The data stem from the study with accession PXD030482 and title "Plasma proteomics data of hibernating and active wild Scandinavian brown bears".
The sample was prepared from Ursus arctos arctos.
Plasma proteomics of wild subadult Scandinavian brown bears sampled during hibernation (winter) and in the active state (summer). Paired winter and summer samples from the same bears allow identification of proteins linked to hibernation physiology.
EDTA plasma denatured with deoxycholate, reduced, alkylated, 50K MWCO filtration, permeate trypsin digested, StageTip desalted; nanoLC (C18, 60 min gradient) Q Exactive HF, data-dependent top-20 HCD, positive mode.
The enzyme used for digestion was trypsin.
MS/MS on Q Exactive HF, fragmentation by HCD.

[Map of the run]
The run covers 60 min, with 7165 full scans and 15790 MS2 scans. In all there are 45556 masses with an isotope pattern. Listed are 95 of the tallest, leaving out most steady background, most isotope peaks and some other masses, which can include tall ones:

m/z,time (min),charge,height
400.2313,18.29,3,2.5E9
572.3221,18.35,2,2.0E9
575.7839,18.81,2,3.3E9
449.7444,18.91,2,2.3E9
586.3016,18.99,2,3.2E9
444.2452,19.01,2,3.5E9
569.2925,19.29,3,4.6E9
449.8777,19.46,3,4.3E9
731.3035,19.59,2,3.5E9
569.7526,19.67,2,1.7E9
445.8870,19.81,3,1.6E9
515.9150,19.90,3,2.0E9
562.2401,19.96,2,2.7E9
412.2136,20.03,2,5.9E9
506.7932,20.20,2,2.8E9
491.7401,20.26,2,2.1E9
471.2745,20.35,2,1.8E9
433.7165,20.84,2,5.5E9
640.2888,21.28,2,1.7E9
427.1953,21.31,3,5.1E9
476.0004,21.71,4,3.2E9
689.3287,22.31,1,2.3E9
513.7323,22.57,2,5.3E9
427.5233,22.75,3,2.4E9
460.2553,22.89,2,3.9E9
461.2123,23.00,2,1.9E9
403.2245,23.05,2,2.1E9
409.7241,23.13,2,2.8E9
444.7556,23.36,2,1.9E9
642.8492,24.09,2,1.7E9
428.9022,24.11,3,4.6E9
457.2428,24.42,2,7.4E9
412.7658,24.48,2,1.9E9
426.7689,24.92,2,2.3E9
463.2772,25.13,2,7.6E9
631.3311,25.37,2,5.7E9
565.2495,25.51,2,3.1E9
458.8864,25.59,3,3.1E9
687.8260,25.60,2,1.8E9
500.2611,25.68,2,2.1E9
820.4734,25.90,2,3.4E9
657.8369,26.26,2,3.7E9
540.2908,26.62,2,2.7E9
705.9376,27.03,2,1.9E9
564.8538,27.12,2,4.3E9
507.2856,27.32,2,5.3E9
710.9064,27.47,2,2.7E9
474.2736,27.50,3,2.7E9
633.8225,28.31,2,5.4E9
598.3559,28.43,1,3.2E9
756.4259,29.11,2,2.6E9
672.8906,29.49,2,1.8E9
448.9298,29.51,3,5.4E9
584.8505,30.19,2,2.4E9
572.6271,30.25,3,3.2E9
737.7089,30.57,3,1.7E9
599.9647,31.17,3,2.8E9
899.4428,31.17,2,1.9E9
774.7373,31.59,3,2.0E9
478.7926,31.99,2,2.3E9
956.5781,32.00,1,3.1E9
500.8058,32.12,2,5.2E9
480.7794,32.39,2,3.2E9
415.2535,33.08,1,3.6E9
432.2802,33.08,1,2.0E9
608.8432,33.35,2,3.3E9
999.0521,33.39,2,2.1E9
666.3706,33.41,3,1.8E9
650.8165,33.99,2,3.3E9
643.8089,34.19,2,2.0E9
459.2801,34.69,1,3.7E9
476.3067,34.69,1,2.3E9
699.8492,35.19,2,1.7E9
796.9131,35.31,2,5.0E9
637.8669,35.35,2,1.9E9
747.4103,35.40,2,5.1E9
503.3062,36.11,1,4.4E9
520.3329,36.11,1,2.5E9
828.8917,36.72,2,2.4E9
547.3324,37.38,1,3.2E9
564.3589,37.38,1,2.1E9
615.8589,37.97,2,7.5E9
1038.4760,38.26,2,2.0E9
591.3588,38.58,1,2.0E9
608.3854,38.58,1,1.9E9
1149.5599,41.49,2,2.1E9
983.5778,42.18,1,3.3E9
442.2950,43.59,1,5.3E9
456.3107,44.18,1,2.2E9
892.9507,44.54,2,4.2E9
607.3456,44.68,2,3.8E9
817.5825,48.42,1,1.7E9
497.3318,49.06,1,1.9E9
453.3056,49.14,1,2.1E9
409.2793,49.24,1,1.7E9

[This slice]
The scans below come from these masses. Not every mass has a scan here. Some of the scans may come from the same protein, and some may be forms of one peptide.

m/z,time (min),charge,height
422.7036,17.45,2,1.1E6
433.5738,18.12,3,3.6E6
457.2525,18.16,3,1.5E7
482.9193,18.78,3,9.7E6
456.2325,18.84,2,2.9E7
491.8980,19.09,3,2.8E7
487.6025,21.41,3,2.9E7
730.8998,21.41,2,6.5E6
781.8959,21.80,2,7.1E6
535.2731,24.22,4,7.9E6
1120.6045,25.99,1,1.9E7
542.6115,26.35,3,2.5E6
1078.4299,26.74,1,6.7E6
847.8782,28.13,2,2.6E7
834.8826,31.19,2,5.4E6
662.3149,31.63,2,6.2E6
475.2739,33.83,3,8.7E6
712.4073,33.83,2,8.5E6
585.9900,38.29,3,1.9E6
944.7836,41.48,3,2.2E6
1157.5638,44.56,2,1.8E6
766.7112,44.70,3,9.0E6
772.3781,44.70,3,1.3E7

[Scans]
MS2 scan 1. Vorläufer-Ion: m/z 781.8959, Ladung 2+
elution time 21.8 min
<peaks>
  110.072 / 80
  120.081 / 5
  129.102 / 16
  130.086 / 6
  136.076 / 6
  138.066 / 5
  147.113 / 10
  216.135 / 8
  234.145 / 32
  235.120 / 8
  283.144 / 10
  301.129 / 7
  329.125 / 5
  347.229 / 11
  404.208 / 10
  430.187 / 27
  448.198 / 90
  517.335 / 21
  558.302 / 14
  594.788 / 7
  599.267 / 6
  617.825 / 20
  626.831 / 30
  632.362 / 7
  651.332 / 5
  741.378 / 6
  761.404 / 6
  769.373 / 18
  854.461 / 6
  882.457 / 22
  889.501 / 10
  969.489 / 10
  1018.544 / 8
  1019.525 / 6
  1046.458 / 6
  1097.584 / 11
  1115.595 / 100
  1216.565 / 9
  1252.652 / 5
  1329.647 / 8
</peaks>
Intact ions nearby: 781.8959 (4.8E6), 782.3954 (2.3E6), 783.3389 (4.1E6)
Interpreted peaks: [(147.11, "y1 +K"), (234.15, "y2 +S"), (347.23, "y3 +L"), (517.34, "y5 +GL"), (632.36, "y6 +D"), (761.40, "y7 +E"), (889.50, "y8 +K"), (1018.54, "y9 +E"), (1115.60, "y10 +P"), (558.30, "y10^2"), (1252.65, "y11 +H"), (626.83, "y11^2"), (448.20, "b3 +FYH"), (1046.46, "b8"), (1216.57, "b10 +GL"), (1329.65, "b11 +L"), (129.10, "y1-H2O"), (130.09, "y1-NH3"), (216.14, "y2-H2O"), (1097.58, "y10-H2O"), (617.83, "y11-H2O^2"), (430.19, "b3-H2O"), (283.14, "a2"), (235.12, "int HP"), (301.13, "int YH"), (599.27, "int PEKED"), (110.07, "imm H"), (120.08, "imm F"), (136.08, "imm Y")]
Peptide call: FYHPEKEDGLLSK
Certainty: 99%
From: Complement C3 (C3, A0A8M1FPW0, Ursus maritimus)

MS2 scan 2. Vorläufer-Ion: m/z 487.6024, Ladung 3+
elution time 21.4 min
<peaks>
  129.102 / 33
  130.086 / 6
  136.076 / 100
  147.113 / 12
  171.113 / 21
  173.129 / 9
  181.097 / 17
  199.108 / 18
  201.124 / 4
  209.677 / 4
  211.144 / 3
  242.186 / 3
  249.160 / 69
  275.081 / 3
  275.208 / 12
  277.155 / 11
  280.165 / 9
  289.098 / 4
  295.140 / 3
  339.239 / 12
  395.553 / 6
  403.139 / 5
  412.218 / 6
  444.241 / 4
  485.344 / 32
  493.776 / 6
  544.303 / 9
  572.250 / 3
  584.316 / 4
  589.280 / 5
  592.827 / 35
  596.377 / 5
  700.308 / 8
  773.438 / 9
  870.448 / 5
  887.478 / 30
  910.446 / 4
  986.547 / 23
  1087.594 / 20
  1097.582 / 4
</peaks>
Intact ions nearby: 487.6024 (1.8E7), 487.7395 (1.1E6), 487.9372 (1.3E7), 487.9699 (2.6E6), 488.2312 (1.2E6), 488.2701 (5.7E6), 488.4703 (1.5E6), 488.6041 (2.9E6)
Interpreted peaks: [(147.11, "y1 +K"), (275.21, "y2 +K"), (485.34, "y4 +PL"), (773.44, "y6 +C[Carbamidomethyl]Q"), (887.48, "y7 +N"), (444.24, "y7^2"), (986.55, "y8 +V"), (493.78, "y8^2"), (1087.59, "y9 +T"), (544.30, "y9^2"), (592.83, "y10^2 +P"), (395.55, "y10^3"), (277.16, "b2 +IY"), (129.10, "y1-H2O"), (130.09, "y1-NH3"), (596.38, "y5-NH3"), (870.45, "y7-NH3"), (584.32, "y10-NH3^2"), (249.16, "a2"), (171.11, "int PT-CO"), (173.13, "int TV-CO"), (181.10, "int PT-H2O"), (199.11, "int PT"), (201.12, "int TV"), (211.14, "int PL"), (242.19, "int LK"), (275.08, "int NC[Carbamidomethyl]"), (289.10, "int C[Carbamidomethyl]Q"), (339.24, "int PLK"), (403.14, "int NC[Carbamidomethyl]Q"), (412.22, "int PTVN"), (572.25, "int PTVNC[Carbamidomethyl]"), (700.31, "int PTVNC[Carbamidomethyl]Q"), (136.08, "imm Y")]
Peptide call: IYPTVNC[Carbamidomethyl]QPLKK
Certainty: 99%
From: Thiol proteinase inhibitor (KNG1, A0A384D9F9, Ursus maritimus)

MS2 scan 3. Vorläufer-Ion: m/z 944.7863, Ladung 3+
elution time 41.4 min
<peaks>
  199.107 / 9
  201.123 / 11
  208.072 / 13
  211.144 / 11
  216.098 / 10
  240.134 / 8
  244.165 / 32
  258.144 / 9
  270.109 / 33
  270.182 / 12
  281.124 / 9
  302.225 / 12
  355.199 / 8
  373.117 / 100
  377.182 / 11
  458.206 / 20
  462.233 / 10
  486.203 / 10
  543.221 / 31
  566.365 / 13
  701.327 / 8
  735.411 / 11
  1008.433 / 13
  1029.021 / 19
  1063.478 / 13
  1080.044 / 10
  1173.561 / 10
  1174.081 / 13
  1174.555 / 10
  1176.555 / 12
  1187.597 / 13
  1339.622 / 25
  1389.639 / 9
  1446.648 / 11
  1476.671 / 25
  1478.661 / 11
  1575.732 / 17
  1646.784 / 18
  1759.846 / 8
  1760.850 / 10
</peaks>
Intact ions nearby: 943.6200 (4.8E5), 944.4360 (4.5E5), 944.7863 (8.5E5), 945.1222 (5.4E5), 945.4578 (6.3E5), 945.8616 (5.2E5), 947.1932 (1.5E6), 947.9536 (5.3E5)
Interpreted peaks: [(462.23, "y3 +WEK"), (1063.48, "y8"), (1176.56, "y9 +L"), (1339.62, "y10 +Y"), (1476.67, "y11 +H"), (1575.73, "y12 +V"), (1646.78, "y13 +A"), (1759.85, "y14 +I"), (1029.02, "y17^2 +PTV"), (1173.56, "y20^2 +GMT"), (258.14, "y2-H2O"), (701.33, "y5-H2O"), (1760.85, "y14 13C")]
Peptide call: QNMIGMTPTVIAVHYLDQTEQWEK
Certainty: 90%
From: Complement C3 (C3, A0A8M1FPW0, Ursus maritimus)

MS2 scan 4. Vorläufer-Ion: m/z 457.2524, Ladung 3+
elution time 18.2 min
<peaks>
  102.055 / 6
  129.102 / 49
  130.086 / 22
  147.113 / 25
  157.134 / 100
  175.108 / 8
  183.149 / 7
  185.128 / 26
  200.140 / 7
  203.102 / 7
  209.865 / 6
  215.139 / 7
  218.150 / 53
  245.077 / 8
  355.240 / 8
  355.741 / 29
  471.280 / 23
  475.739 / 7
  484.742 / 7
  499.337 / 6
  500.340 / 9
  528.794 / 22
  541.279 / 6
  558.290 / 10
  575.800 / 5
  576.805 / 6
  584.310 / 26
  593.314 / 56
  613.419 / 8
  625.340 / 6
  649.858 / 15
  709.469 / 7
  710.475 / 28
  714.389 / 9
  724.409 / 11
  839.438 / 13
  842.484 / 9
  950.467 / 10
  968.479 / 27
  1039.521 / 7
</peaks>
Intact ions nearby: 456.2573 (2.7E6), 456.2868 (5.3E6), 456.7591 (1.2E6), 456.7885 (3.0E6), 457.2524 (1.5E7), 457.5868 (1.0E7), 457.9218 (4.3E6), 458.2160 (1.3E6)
Interpreted peaks: [(147.11, "y1 +K"), (218.15, "y2 +A"), (558.29, "y5 +PQD"), (714.39, "y6 +R"), (842.48, "y7 +K"), (471.28, "y8^2 +V"), (528.79, "y9^2 +D"), (593.31, "y10^2 +E"), (649.86, "y11^2 +L"), (185.13, "b2 +AL"), (576.81, "b10^2"), (129.10, "y1-H2O"), (130.09, "y1-NH3"), (200.14, "y2-H2O"), (584.31, "y10-H2O^2"), (157.13, "a2"), (245.08, "int ED"), (102.06, "imm E")]
Peptide call: ALEDVKRPQDAK
Certainty: 99%
From: Complement C3 (C3, A0A8M1FPW0, Ursus maritimus)

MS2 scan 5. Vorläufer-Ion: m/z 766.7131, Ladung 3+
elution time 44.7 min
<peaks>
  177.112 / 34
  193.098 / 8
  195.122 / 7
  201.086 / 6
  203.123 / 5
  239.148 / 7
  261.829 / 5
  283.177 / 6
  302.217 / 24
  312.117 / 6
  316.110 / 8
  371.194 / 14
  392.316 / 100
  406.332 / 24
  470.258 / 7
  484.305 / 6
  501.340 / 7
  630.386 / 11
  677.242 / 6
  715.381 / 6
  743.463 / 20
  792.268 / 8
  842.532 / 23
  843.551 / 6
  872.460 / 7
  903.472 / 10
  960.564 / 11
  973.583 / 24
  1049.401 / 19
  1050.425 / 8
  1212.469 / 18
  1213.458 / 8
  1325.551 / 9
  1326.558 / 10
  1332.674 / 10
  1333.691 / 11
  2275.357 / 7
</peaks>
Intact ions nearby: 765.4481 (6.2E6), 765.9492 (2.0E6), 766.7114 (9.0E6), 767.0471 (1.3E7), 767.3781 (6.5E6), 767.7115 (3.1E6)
Interpreted peaks: [(501.34, "y4"), (630.39, "y5 +E"), (743.46, "y6 +I"), (842.53, "y7 +V"), (973.58, "y8 +M"), (1049.40, "b9"), (1212.47, "b10 +Y"), (1325.55, "b11 +I"), (484.31, "y4-NH3"), (371.19, "int IEQ"), (470.26, "int VIEQ"), (677.24, "int PSDDFD"), (1326.56, "b11 13C")]
Peptide call: KEPSDDFDDYIMVIEQIIK
Certainty: 90%
From: Complement C3 (C3, A0A8M1FPW0, Ursus maritimus)

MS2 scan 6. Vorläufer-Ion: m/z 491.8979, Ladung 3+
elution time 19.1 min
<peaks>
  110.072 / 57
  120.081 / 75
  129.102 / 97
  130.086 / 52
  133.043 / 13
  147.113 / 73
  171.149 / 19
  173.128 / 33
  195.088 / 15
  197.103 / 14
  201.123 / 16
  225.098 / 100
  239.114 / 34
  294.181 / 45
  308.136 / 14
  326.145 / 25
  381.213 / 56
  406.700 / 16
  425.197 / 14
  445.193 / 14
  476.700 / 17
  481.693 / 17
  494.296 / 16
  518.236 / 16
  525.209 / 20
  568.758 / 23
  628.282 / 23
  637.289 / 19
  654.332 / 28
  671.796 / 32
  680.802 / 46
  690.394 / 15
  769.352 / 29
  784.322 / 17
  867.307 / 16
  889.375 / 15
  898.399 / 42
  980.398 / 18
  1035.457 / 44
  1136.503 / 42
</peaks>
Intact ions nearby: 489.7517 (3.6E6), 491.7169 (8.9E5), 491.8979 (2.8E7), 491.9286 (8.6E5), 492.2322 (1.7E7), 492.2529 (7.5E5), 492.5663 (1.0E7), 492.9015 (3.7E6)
Interpreted peaks: [(147.11, "y1 +K"), (294.18, "y2 +F"), (381.21, "y3 +S"), (494.30, "y4 +I"), (654.33, "y5 +C[Carbamidomethyl]"), (769.35, "y6 +D"), (898.40, "y7 +E"), (1035.46, "y8 +H"), (518.24, "y8^2"), (1136.50, "y9 +T"), (568.76, "y9^2"), (637.29, "y10^2 +H"), (680.80, "y11^2 +S"), (201.12, "b2 +IS"), (980.40, "b8"), (129.10, "y1-H2O"), (130.09, "y1-NH3"), (628.28, "y10-H2O^2"), (671.80, "y11-H2O^2"), (481.69, "b8-H2O^2"), (173.13, "a2"), (197.10, "int SH-CO"), (225.10, "int SH"), (239.11, "int HT"), (308.14, "int SHT-H2O"), (326.15, "int SHT"), (110.07, "imm H"), (120.08, "imm F"), (133.04, "imm C(cam)")]
Peptide call: ISHTHEDC[Carbamidomethyl]ISFK
Certainty: 99%
From: Complement C3 (C3, A0A8M1FPW0, Ursus maritimus)

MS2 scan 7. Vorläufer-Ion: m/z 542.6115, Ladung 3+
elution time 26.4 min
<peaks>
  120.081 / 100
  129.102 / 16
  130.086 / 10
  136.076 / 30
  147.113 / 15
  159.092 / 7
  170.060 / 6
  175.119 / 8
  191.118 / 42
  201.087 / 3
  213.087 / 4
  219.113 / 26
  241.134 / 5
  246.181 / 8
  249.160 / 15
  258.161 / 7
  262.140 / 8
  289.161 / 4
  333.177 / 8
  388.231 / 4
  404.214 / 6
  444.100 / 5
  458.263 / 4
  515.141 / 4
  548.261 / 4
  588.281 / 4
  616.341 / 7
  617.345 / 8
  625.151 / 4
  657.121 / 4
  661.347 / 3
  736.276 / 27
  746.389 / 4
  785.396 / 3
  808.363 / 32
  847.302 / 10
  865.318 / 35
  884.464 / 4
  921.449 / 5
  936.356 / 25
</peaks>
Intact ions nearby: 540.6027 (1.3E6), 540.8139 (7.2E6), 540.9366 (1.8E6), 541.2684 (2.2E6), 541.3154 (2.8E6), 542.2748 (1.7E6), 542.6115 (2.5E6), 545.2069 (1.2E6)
Interpreted peaks: [(147.11, "y1 +K"), (246.18, "y2 +V"), (458.26, "y4 +PD"), (129.10, "y1-H2O"), (130.09, "y1-NH3"), (258.16, "a2"), (159.09, "imm W")]
Peptide call: WVVTAAHC[Carbamidomethyl]IEPDVK at M+1
Certainty: 60%
Other candidates: something else (40%)
From: Coagulation factor IX (F9, A0A452QY74, Ursus americanus), if the peptide is right

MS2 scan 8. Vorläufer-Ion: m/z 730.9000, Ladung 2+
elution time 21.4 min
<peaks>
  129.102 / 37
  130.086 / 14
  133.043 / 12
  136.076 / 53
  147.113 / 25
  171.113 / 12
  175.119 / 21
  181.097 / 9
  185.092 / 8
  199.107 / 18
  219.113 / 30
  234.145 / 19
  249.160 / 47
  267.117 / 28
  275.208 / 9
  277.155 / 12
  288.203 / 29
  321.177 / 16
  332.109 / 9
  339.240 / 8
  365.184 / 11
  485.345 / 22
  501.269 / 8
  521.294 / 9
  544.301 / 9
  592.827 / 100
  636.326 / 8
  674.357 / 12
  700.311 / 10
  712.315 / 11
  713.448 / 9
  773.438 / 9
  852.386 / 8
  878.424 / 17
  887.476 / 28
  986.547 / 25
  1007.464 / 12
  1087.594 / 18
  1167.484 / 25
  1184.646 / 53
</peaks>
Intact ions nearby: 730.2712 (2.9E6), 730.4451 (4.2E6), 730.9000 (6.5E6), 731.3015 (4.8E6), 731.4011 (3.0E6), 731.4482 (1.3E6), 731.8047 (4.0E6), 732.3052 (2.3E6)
Same neutral mass as scan 2, at another charge and at about the same time. Shared peaks include that scan's y2, y4, y6, y7, y8, y9, y9^2 and y10^2.
Interpreted peaks: [(147.11, "y1 +K"), (275.21, "y2 +K"), (485.35, "y4 +PL"), (773.44, "y6 +C[Carbamidomethyl]Q"), (887.48, "y7 +N"), (986.55, "y8 +V"), (1087.59, "y9 +T"), (544.30, "y9^2"), (1184.65, "y10 +P"), (592.83, "y10^2"), (674.36, "y11^2 +Y"), (277.16, "b2 +IY"), (129.10, "y1-H2O"), (130.09, "y1-NH3"), (249.16, "a2"), (171.11, "int PT-CO"), (181.10, "int PT-H2O"), (199.11, "int PT"), (339.24, "int PLK"), (700.31, "int PTVNC[Carbamidomethyl]Q"), (133.04, "imm C(cam)"), (136.08, "imm Y")]
Peptide call: IYPTVNC[Carbamidomethyl]QPLKK
Certainty: 99%
From: Thiol proteinase inhibitor (KNG1, A0A384D9F9, Ursus maritimus)

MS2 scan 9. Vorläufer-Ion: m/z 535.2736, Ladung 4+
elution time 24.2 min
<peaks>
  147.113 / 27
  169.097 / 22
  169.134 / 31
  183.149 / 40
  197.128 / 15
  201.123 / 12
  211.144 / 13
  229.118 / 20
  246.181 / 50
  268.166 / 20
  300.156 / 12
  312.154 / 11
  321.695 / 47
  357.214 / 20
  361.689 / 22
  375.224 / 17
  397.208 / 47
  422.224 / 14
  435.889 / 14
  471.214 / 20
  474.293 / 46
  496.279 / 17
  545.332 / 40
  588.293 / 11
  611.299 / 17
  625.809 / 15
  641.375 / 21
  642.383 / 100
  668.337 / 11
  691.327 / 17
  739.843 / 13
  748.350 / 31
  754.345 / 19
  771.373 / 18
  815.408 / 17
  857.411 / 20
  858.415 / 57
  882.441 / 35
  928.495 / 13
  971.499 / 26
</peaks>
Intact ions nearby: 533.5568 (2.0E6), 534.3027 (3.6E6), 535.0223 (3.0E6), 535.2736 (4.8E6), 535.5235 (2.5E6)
Interpreted peaks: [(147.11, "y1 +K"), (246.18, "y2 +V"), (375.22, "y3 +E"), (474.29, "y4 +V"), (545.33, "y5 +A"), (642.38, "y6 +P"), (321.70, "y6^2"), (471.21, "b4"), (754.35, "b6 +PW"), (882.44, "b7 +K"), (625.81, "b11^2"), (691.33, "b12^2 +M"), (748.35, "b13^2 +N"), (588.29, "b16^3 +PAV"), (357.21, "y3-H2O"), (739.84, "b13-NH3^2"), (169.10, "int PA"), (169.13, "int PV-CO"), (197.13, "int PV"), (201.12, "int VE-CO"), (229.12, "int VE"), (268.17, "int PAV"), (300.16, "int AVE"), (312.15, "int PVN[Deamidated]"), (397.21, "int PAVE"), (496.28, "int PAVEV")]
Peptide call: C[Carbamidomethyl]PGRPWKPVN[Deamidated]GMNPAVEVK at M+1
Certainty: 90%
From: Thiol proteinase inhibitor (KNG1, A0A384D9F9, Ursus maritimus)

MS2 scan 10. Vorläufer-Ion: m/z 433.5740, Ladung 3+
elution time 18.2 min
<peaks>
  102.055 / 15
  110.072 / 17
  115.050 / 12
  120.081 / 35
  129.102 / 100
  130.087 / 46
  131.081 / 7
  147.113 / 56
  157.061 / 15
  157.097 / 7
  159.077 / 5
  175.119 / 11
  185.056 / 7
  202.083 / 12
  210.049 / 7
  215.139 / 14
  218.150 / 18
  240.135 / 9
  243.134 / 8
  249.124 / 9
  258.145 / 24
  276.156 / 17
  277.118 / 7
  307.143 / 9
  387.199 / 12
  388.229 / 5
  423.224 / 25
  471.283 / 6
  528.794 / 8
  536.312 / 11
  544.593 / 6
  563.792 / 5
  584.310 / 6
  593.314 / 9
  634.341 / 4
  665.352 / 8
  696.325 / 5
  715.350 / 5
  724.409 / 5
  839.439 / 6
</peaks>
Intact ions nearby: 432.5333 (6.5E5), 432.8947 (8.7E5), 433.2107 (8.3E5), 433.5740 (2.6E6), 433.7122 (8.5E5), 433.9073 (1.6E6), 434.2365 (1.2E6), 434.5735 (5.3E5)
Against scan 4, the neutral mass is about 71.04 Da lighter. The peaks in common include that scan's y1, y2, y8^2, y9^2 and y10^2.
Interpreted peaks: [(147.11, "y1 +K"), (218.15, "y2 +A"), (471.28, "y8^2"), (528.79, "y9^2 +D"), (593.31, "y10^2 +E"), (243.13, "b2 +LE"), (129.10, "y1-H2O"), (130.09, "y1-NH3"), (584.31, "y10-H2O^2"), (215.14, "a2"), (102.06, "imm E")]
Peptide call: LEDVKRPQDAK
Certainty: 99%
From: Complement C3 (C3, A0A8M1FPW0, Ursus maritimus)

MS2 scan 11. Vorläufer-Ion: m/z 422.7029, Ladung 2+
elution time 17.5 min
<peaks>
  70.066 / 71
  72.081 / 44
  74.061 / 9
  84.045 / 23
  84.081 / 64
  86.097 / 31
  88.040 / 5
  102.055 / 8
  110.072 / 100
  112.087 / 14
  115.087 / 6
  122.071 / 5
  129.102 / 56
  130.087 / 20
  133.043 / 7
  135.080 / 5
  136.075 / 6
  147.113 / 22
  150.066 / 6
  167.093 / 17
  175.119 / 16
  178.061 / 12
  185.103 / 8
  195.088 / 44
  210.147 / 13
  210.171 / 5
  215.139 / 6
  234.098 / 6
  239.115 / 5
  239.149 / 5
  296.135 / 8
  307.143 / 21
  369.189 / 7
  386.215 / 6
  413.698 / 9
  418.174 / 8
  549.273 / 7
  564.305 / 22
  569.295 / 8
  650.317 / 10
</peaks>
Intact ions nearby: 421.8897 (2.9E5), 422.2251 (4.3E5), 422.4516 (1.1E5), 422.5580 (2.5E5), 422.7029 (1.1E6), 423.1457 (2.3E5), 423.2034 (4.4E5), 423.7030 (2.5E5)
Interpreted peaks: [(147.11, "y1 +K"), (307.14, "y2 +C[Carbamidomethyl]"), (549.27, "y4 +LE"), (650.32, "y5 +T"), (195.09, "b2 +GH"), (296.14, "b3 +T"), (129.10, "y1-H2O"), (130.09, "y1-NH3"), (418.17, "y3-H2O"), (167.09, "a2"), (413.70, "precursor-H2O^2"), (215.14, "int TL"), (239.12, "int HT"), (74.06, "imm T"), (84.05, "imm E-H2O"), (84.08, "imm K-NH3"), (86.10, "imm L/I"), (102.06, "imm E"), (110.07, "imm H"), (133.04, "imm C(cam)")]
Peptide call: GHTLEC[Carbamidomethyl]K
Certainty: 90%
From: Thiol proteinase inhibitor (KNG1, A0A384D9F9, Ursus maritimus)

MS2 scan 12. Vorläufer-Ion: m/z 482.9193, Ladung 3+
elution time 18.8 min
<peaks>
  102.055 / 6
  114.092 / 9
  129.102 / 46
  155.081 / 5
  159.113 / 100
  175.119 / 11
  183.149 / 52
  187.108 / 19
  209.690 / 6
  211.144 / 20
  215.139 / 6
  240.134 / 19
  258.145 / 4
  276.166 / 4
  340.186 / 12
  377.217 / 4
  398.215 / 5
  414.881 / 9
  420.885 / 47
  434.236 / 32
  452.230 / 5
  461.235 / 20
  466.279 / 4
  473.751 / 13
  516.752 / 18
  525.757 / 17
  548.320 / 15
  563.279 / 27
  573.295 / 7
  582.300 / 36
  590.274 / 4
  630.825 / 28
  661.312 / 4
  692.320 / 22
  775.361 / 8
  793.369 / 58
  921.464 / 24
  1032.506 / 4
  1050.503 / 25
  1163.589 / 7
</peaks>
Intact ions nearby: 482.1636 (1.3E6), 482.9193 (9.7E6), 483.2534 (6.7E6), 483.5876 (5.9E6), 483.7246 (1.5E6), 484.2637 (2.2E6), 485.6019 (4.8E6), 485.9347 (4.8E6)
Interpreted peaks: [(175.12, "y1 +R"), (276.17, "y2 +T"), (377.22, "y3 +T"), (434.24, "y4 +G"), (563.28, "y5 +E"), (692.32, "y6 +E"), (793.37, "y7 +T"), (921.46, "y8 +K"), (461.24, "y8^2"), (1050.50, "y9 +E"), (525.76, "y9^2"), (1163.59, "y10 +L"), (582.30, "y10^2"), (630.83, "y11^2 +P"), (420.89, "y11^3"), (187.11, "b2 +SV"), (775.36, "y7-H2O"), (452.23, "y8-H2O^2"), (516.75, "y9-H2O^2"), (573.30, "y10-H2O^2"), (159.11, "a2"), (183.15, "int PL-CO"), (211.14, "int PL"), (240.13, "int EK-H2O"), (258.15, "int EK"), (340.19, "int PLE"), (102.06, "imm E")]
Peptide call: SVPLEKTEEGTTR
Certainty: 99%
From: a variant or close relative of Thiol proteinase inhibitor (KNG1, A0A384D9F9, Ursus maritimus)

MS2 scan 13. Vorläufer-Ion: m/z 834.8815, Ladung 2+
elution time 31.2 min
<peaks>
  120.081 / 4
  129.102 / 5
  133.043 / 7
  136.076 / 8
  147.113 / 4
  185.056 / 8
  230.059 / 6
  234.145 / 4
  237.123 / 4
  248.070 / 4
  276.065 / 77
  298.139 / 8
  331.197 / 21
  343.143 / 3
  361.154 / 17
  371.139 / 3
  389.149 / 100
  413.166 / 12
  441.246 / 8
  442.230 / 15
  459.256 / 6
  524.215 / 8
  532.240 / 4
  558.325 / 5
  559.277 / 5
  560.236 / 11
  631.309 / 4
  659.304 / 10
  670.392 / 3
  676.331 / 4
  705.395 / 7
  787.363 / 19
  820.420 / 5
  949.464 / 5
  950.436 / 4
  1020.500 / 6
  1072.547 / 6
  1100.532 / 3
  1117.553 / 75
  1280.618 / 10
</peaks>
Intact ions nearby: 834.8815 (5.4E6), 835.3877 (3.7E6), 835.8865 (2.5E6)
Interpreted peaks: [(147.11, "y1 +K"), (234.15, "y2 +S"), (331.20, "y3 +P"), (459.26, "y4 +Q"), (558.33, "y5 +V"), (705.40, "y6 +F"), (820.42, "y7 +D"), (949.46, "y8 +E"), (1020.50, "y9 +A"), (1117.55, "y10 +P"), (559.28, "y10^2"), (1280.62, "y11 +Y"), (276.07, "b2 +C[Carbamidomethyl]D"), (389.15, "b3 +L"), (129.10, "y1-H2O"), (441.25, "y4-H2O"), (442.23, "y4-NH3"), (1100.53, "y10-NH3"), (371.14, "b3-H2O"), (133.04, "a1"), (248.07, "a2"), (361.15, "a3"), (298.14, "int PAE"), (413.17, "int PAED"), (560.24, "int PAEDF"), (659.30, "int PAEDFV"), (120.08, "imm F"), (136.08, "imm Y")]
Peptide call: C[Carbamidomethyl]DLYPAEDFVQPSK
Certainty: 99%
From: Thiol proteinase inhibitor (KNG1, A0A384D9F9, Ursus maritimus)

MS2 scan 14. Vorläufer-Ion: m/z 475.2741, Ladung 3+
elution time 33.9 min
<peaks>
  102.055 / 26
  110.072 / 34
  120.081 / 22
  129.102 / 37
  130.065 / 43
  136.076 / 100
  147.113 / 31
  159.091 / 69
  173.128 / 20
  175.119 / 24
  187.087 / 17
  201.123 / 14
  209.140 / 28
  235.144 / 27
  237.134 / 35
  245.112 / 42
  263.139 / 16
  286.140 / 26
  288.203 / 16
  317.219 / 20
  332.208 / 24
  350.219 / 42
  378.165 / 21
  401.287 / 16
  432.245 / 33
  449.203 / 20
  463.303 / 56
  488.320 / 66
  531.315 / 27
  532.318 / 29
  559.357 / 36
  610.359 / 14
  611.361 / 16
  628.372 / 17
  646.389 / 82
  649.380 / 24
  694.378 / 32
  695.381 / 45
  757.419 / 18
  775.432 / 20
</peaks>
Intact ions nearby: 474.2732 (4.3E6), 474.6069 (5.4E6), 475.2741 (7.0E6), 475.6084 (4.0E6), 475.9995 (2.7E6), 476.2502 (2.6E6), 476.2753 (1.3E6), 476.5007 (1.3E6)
Interpreted peaks: [(175.12, "y1 +R"), (288.20, "y2 +L"), (401.29, "y3 +L"), (488.32, "y4 +S"), (559.36, "y5 +A"), (646.39, "y6 +S"), (775.43, "y7 +E"), (237.13, "b2 +HV"), (350.22, "b3 +I"), (463.30, "b4 +L"), (649.38, "b5 +W"), (628.37, "y6-H2O"), (757.42, "y7-H2O"), (332.21, "b3-H2O"), (209.14, "a2"), (173.13, "int SL-CO"), (201.12, "int SL"), (102.06, "imm E"), (110.07, "imm H"), (159.09, "imm W")]
Peptide call: HVILWESASLLR
Certainty: 99%
From: Complement C3 (C3, A0A8M1FPW0, Ursus maritimus)
Further peaks fit a co-eluting peptide: VKDLATVYVDAVK/3 at m/z 474.27, with y1 147.11, y3 317.22, y4 432.25, y5 531.32, y6 694.38

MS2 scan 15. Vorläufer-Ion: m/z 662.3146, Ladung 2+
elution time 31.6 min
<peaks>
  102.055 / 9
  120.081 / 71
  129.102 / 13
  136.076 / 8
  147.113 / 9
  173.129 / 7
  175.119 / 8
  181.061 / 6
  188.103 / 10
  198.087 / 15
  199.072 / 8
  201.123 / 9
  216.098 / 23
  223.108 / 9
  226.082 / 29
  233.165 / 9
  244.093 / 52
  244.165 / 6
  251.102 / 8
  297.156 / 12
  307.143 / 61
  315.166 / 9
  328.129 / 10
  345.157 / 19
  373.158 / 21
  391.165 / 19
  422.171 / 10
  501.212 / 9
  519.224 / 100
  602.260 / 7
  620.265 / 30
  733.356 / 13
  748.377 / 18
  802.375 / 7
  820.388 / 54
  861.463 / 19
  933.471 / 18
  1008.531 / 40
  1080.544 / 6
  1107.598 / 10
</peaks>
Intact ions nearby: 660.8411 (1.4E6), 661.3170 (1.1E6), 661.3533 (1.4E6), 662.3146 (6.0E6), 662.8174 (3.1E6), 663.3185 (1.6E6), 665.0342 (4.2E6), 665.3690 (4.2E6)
Interpreted peaks: [(147.11, "y1 +K"), (307.14, "y2 +C[Carbamidomethyl]"), (422.17, "y3 +D"), (519.22, "y4 +P"), (620.27, "y5 +T"), (733.36, "y6 +L"), (820.39, "y7 +S"), (933.47, "y8 +L"), (1080.54, "y9 +F"), (244.09, "b2 +EN"), (391.17, "b3 +F"), (129.10, "y1-H2O"), (501.21, "y4-H2O"), (602.26, "y5-H2O"), (802.38, "y7-H2O"), (226.08, "b2-H2O"), (102.06, "a1"), (216.10, "a2"), (173.13, "int LS-CO"), (201.12, "int LS"), (120.08, "imm F")]
Peptide call: ENFLSLTPDC[Carbamidomethyl]K
Certainty: 99%
From: Thiol proteinase inhibitor (KNG1, A0A384D9F9, Ursus maritimus)

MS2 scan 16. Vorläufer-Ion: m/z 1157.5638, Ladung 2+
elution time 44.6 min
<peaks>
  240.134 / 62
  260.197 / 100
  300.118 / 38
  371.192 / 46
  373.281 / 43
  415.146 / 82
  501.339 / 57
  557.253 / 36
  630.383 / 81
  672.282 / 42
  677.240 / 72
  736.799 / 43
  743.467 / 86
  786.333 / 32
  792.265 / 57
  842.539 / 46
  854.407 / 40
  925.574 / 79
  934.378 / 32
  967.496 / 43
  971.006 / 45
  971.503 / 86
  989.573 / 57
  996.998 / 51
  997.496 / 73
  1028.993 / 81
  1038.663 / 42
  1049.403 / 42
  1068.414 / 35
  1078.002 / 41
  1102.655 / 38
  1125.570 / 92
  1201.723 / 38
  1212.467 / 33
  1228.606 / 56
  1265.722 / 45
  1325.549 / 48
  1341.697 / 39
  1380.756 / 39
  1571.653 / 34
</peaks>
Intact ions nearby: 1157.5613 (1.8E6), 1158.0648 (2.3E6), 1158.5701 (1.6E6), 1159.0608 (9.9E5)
Relative to scan 5, this peptide measures about 16.00 Da heavier. Recurring here: that scan's b9, b10, b11, y4, y5, y6 and y7. Moved by the same mass: scan 5's y8 to 989.57.
Interpreted peaks: [(260.20, "y2 +IK"), (373.28, "y3 +I"), (501.34, "y4 +Q"), (630.38, "y5 +E"), (743.47, "y6 +I"), (842.54, "y7 +V"), (989.57, "y8 +M[Oxidation]"), (1102.66, "y9 +I"), (1265.72, "y10 +Y"), (1380.76, "y11 +D"), (1028.99, "y17^2"), (557.25, "b5"), (672.28, "b6 +D"), (934.38, "b8 +FD"), (1049.40, "b9 +D"), (1212.47, "b10 +Y"), (1325.55, "b11 +I"), (736.80, "b12^2 +M[Oxidation]"), (1571.65, "b13 +V"), (786.33, "b13^2"), (925.57, "y8-CH4SO"), (1038.66, "y9-CH4SO"), (1201.72, "y10-CH4SO"), (997.00, "y17-CH4SO^2"), (240.13, "b2-H2O"), (1125.57, "precursor-CH4SO^2"), (300.12, "int PSD"), (371.19, "int IEQ"), (415.15, "int PSDD"), (677.24, "int PSDDFD"), (997.50, "y17-CH4SO^2 13C")]
Peptide call: KEPSDDFDDYIM[Oxidation]VIEQIIK
Certainty: 99%
From: Complement C3 (C3, A0A8M1FPW0, Ursus maritimus)

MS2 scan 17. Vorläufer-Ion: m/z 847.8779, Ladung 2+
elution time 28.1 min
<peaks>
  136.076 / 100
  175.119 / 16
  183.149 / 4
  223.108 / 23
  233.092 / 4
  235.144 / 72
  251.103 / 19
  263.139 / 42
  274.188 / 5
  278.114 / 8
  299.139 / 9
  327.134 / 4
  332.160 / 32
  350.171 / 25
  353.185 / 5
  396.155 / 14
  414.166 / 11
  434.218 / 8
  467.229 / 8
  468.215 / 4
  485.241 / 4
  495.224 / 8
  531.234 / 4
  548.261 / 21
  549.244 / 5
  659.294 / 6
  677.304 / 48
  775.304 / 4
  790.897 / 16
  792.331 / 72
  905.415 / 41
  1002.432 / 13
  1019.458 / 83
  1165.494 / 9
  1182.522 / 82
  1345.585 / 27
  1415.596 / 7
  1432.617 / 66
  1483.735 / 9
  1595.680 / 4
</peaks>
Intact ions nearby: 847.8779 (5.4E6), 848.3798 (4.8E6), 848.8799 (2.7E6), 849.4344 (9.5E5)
Interpreted peaks: [(175.12, "y1 +R"), (274.19, "y2 +V"), (434.22, "y3 +C[Carbamidomethyl]"), (548.26, "y4 +N"), (677.30, "y5 +E"), (792.33, "y6 +D"), (905.42, "y7 +L"), (1019.46, "y8 +N"), (1182.52, "y9 +Y"), (1345.59, "y10 +Y"), (1432.62, "y11 +S"), (1595.68, "y12 +Y"), (263.14, "b2 +VY"), (350.17, "b3 +S"), (531.23, "y4-NH3"), (659.29, "y5-H2O"), (775.30, "y6-NH3"), (1002.43, "y8-NH3"), (1165.49, "y9-NH3"), (1415.60, "y11-NH3"), (332.16, "b3-H2O"), (495.22, "b4-H2O"), (235.14, "a2"), (223.11, "int YS-CO"), (233.09, "int YS-H2O"), (251.10, "int YS"), (278.11, "int YN"), (299.14, "int YY-CO"), (327.13, "int YY"), (396.16, "int YSY-H2O"), (414.17, "int YSY"), (136.08, "imm Y")]
Peptide call: VYSYYNLDENC[Carbamidomethyl]VR
Certainty: 99%
From: Complement C3 (C3, A0A8M1FPW0, Ursus maritimus)

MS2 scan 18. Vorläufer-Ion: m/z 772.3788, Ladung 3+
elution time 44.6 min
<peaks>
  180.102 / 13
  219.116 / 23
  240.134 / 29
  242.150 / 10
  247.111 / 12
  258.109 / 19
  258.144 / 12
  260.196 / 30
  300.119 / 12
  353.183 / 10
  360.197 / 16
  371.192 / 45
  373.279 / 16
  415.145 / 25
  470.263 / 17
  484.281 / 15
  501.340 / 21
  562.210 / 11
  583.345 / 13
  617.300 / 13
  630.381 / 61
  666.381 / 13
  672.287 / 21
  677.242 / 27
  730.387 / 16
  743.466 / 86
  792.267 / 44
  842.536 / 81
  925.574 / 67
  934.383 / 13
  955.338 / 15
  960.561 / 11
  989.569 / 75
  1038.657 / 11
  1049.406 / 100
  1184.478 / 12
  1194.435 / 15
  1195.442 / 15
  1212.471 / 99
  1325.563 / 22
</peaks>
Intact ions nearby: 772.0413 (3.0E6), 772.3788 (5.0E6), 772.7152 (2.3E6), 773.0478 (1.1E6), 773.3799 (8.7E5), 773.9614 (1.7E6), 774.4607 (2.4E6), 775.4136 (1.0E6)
Interpreted peaks: [(260.20, "y2 +IK"), (373.28, "y3 +I"), (501.34, "y4 +Q"), (630.38, "y5 +E"), (743.47, "y6 +I"), (842.54, "y7 +V"), (989.57, "y8 +M[Oxidation]"), (258.14, "b2 +KE"), (672.29, "b6"), (934.38, "b8 +FD"), (1049.41, "b9 +D"), (1212.47, "b10 +Y"), (1325.56, "b11 +I"), (925.57, "y8-CH4SO"), (1038.66, "y9-CH4SO"), (240.13, "b2-H2O"), (1195.44, "b10-NH3"), (1184.48, "a10"), (219.12, "int M[Oxidation]V-CO"), (242.15, "int QI"), (247.11, "int M[Oxidation]V"), (258.11, "int EQ"), (300.12, "int PSD"), (353.18, "int IEQ-H2O"), (360.20, "int IM[Oxidation]V"), (371.19, "int IEQ"), (415.15, "int PSDD"), (470.26, "int VIEQ"), (677.24, "int PSDDFD")]
Peptide call: KEPSDDFDDYIM[Oxidation]VIEQIIK at M+1
Certainty: 99%
From: Complement C3 (C3, A0A8M1FPW0, Ursus maritimus)

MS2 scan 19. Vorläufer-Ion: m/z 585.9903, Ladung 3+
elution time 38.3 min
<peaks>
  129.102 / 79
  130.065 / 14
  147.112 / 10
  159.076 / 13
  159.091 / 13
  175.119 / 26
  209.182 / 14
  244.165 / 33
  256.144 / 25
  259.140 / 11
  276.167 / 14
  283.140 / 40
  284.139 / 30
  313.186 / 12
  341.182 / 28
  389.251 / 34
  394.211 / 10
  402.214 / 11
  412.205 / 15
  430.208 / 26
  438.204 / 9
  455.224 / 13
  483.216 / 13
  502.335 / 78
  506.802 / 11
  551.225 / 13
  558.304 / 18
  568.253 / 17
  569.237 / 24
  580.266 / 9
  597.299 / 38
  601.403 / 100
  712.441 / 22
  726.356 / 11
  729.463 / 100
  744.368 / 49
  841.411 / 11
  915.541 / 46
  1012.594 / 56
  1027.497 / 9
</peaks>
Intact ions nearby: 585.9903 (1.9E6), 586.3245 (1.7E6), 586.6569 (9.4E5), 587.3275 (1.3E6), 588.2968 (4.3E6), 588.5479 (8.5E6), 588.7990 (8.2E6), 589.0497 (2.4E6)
Interpreted peaks: [(175.12, "y1 +R"), (276.17, "y2 +T"), (389.25, "y3 +L"), (502.34, "y4 +L"), (601.40, "y5 +V"), (729.46, "y6 +Q"), (915.54, "y7 +W"), (1012.59, "y8 +P"), (506.80, "y8^2"), (597.30, "b6"), (744.37, "b7 +F"), (1027.50, "b9 +PW"), (259.14, "y2-NH3"), (712.44, "y6-NH3"), (394.21, "b4-H2O"), (726.36, "b7-H2O"), (412.21, "b8-H2O^2"), (159.08, "a2"), (256.14, "int PW-CO"), (283.14, "int PGQ"), (284.14, "int PW"), (430.21, "int PGQF"), (159.09, "imm W")]
Peptide call: DAKPGQFPWQVLLTR
Certainty: 99%
From: Coagulation factor IX (F9, A0A452QY74, Ursus americanus)

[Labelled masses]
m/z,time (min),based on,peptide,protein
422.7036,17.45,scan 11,GHTLEC[Carbamidomethyl]K,KNG1
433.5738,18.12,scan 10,LEDVKRPQDAK,Complement C3 (A0A8M1FPW0)
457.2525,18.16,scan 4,ALEDVKRPQDAK,Complement C3 (A0A8M1FPW0)
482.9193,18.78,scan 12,SVPLEKTEEGTTR,a variant or close relative of KNG1
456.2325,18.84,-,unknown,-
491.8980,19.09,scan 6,ISHTHEDC[Carbamidomethyl]ISFK,Complement C3 (A0A8M1FPW0)
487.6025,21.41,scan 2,IYPTVNC[Carbamidomethyl]QPLKK,KNG1
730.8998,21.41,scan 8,IYPTVNC[Carbamidomethyl]QPLKK,KNG1
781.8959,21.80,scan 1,FYHPEKEDGLLSK,Complement C3 (A0A8M1FPW0)
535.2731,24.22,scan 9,C[Carbamidomethyl]PGRPWKPVN[Deamidated]GMNPAVEVK at M+1,KNG1
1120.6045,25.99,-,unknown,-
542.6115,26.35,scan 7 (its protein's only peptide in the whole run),WVVTAAHC[Carbamidomethyl]IEPDVK at M+1 (uncertain),"Coagulation factor IX (A0A452QY74), if the peptide is right (rests on one peptide)"
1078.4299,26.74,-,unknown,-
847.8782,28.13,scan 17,VYSYYNLDENC[Carbamidomethyl]VR,Complement C3 (A0A8M1FPW0)
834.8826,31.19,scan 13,C[Carbamidomethyl]DLYPAEDFVQPSK,KNG1
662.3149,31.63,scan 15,ENFLSLTPDC[Carbamidomethyl]K,KNG1
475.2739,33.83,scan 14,HVILWESASLLR,Complement C3 (A0A8M1FPW0)
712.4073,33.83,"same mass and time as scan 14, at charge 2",HVILWESASLLR,Complement C3 (A0A8M1FPW0)
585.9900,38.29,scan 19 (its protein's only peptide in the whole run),DAKPGQFPWQVLLTR,Coagulation factor IX (A0A452QY74) (rests on one peptide)
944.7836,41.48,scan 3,QNMIGMTPTVIAVHYLDQTEQWEK,Complement C3 (A0A8M1FPW0)
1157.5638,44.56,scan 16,KEPSDDFDDYIM[Oxidation]VIEQIIK,Complement C3 (A0A8M1FPW0)
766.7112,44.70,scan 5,KEPSDDFDDYIMVIEQIIK,Complement C3 (A0A8M1FPW0)
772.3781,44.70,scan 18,KEPSDDFDDYIM[Oxidation]VIEQIIK at M+1,Complement C3 (A0A8M1FPW0)

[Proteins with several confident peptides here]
- Scans 1, 3, 4, 5, 6, 10, 14, 16, 17 and 18: 8 peptides of Complement C3 (C3, A0A8M1FPW0, Ursus maritimus). These scans cover residues 1014-1037, 1310-1321, 1371-1382, 1452-1463, 1480-1505 and 1552-1570 of its 1663 residues.
- Scans 2, 8, 9, 11, 12, 13 and 15: 6 peptides of Thiol proteinase inhibitor (KNG1, A0A384D9F9, Ursus maritimus) or of its close relatives.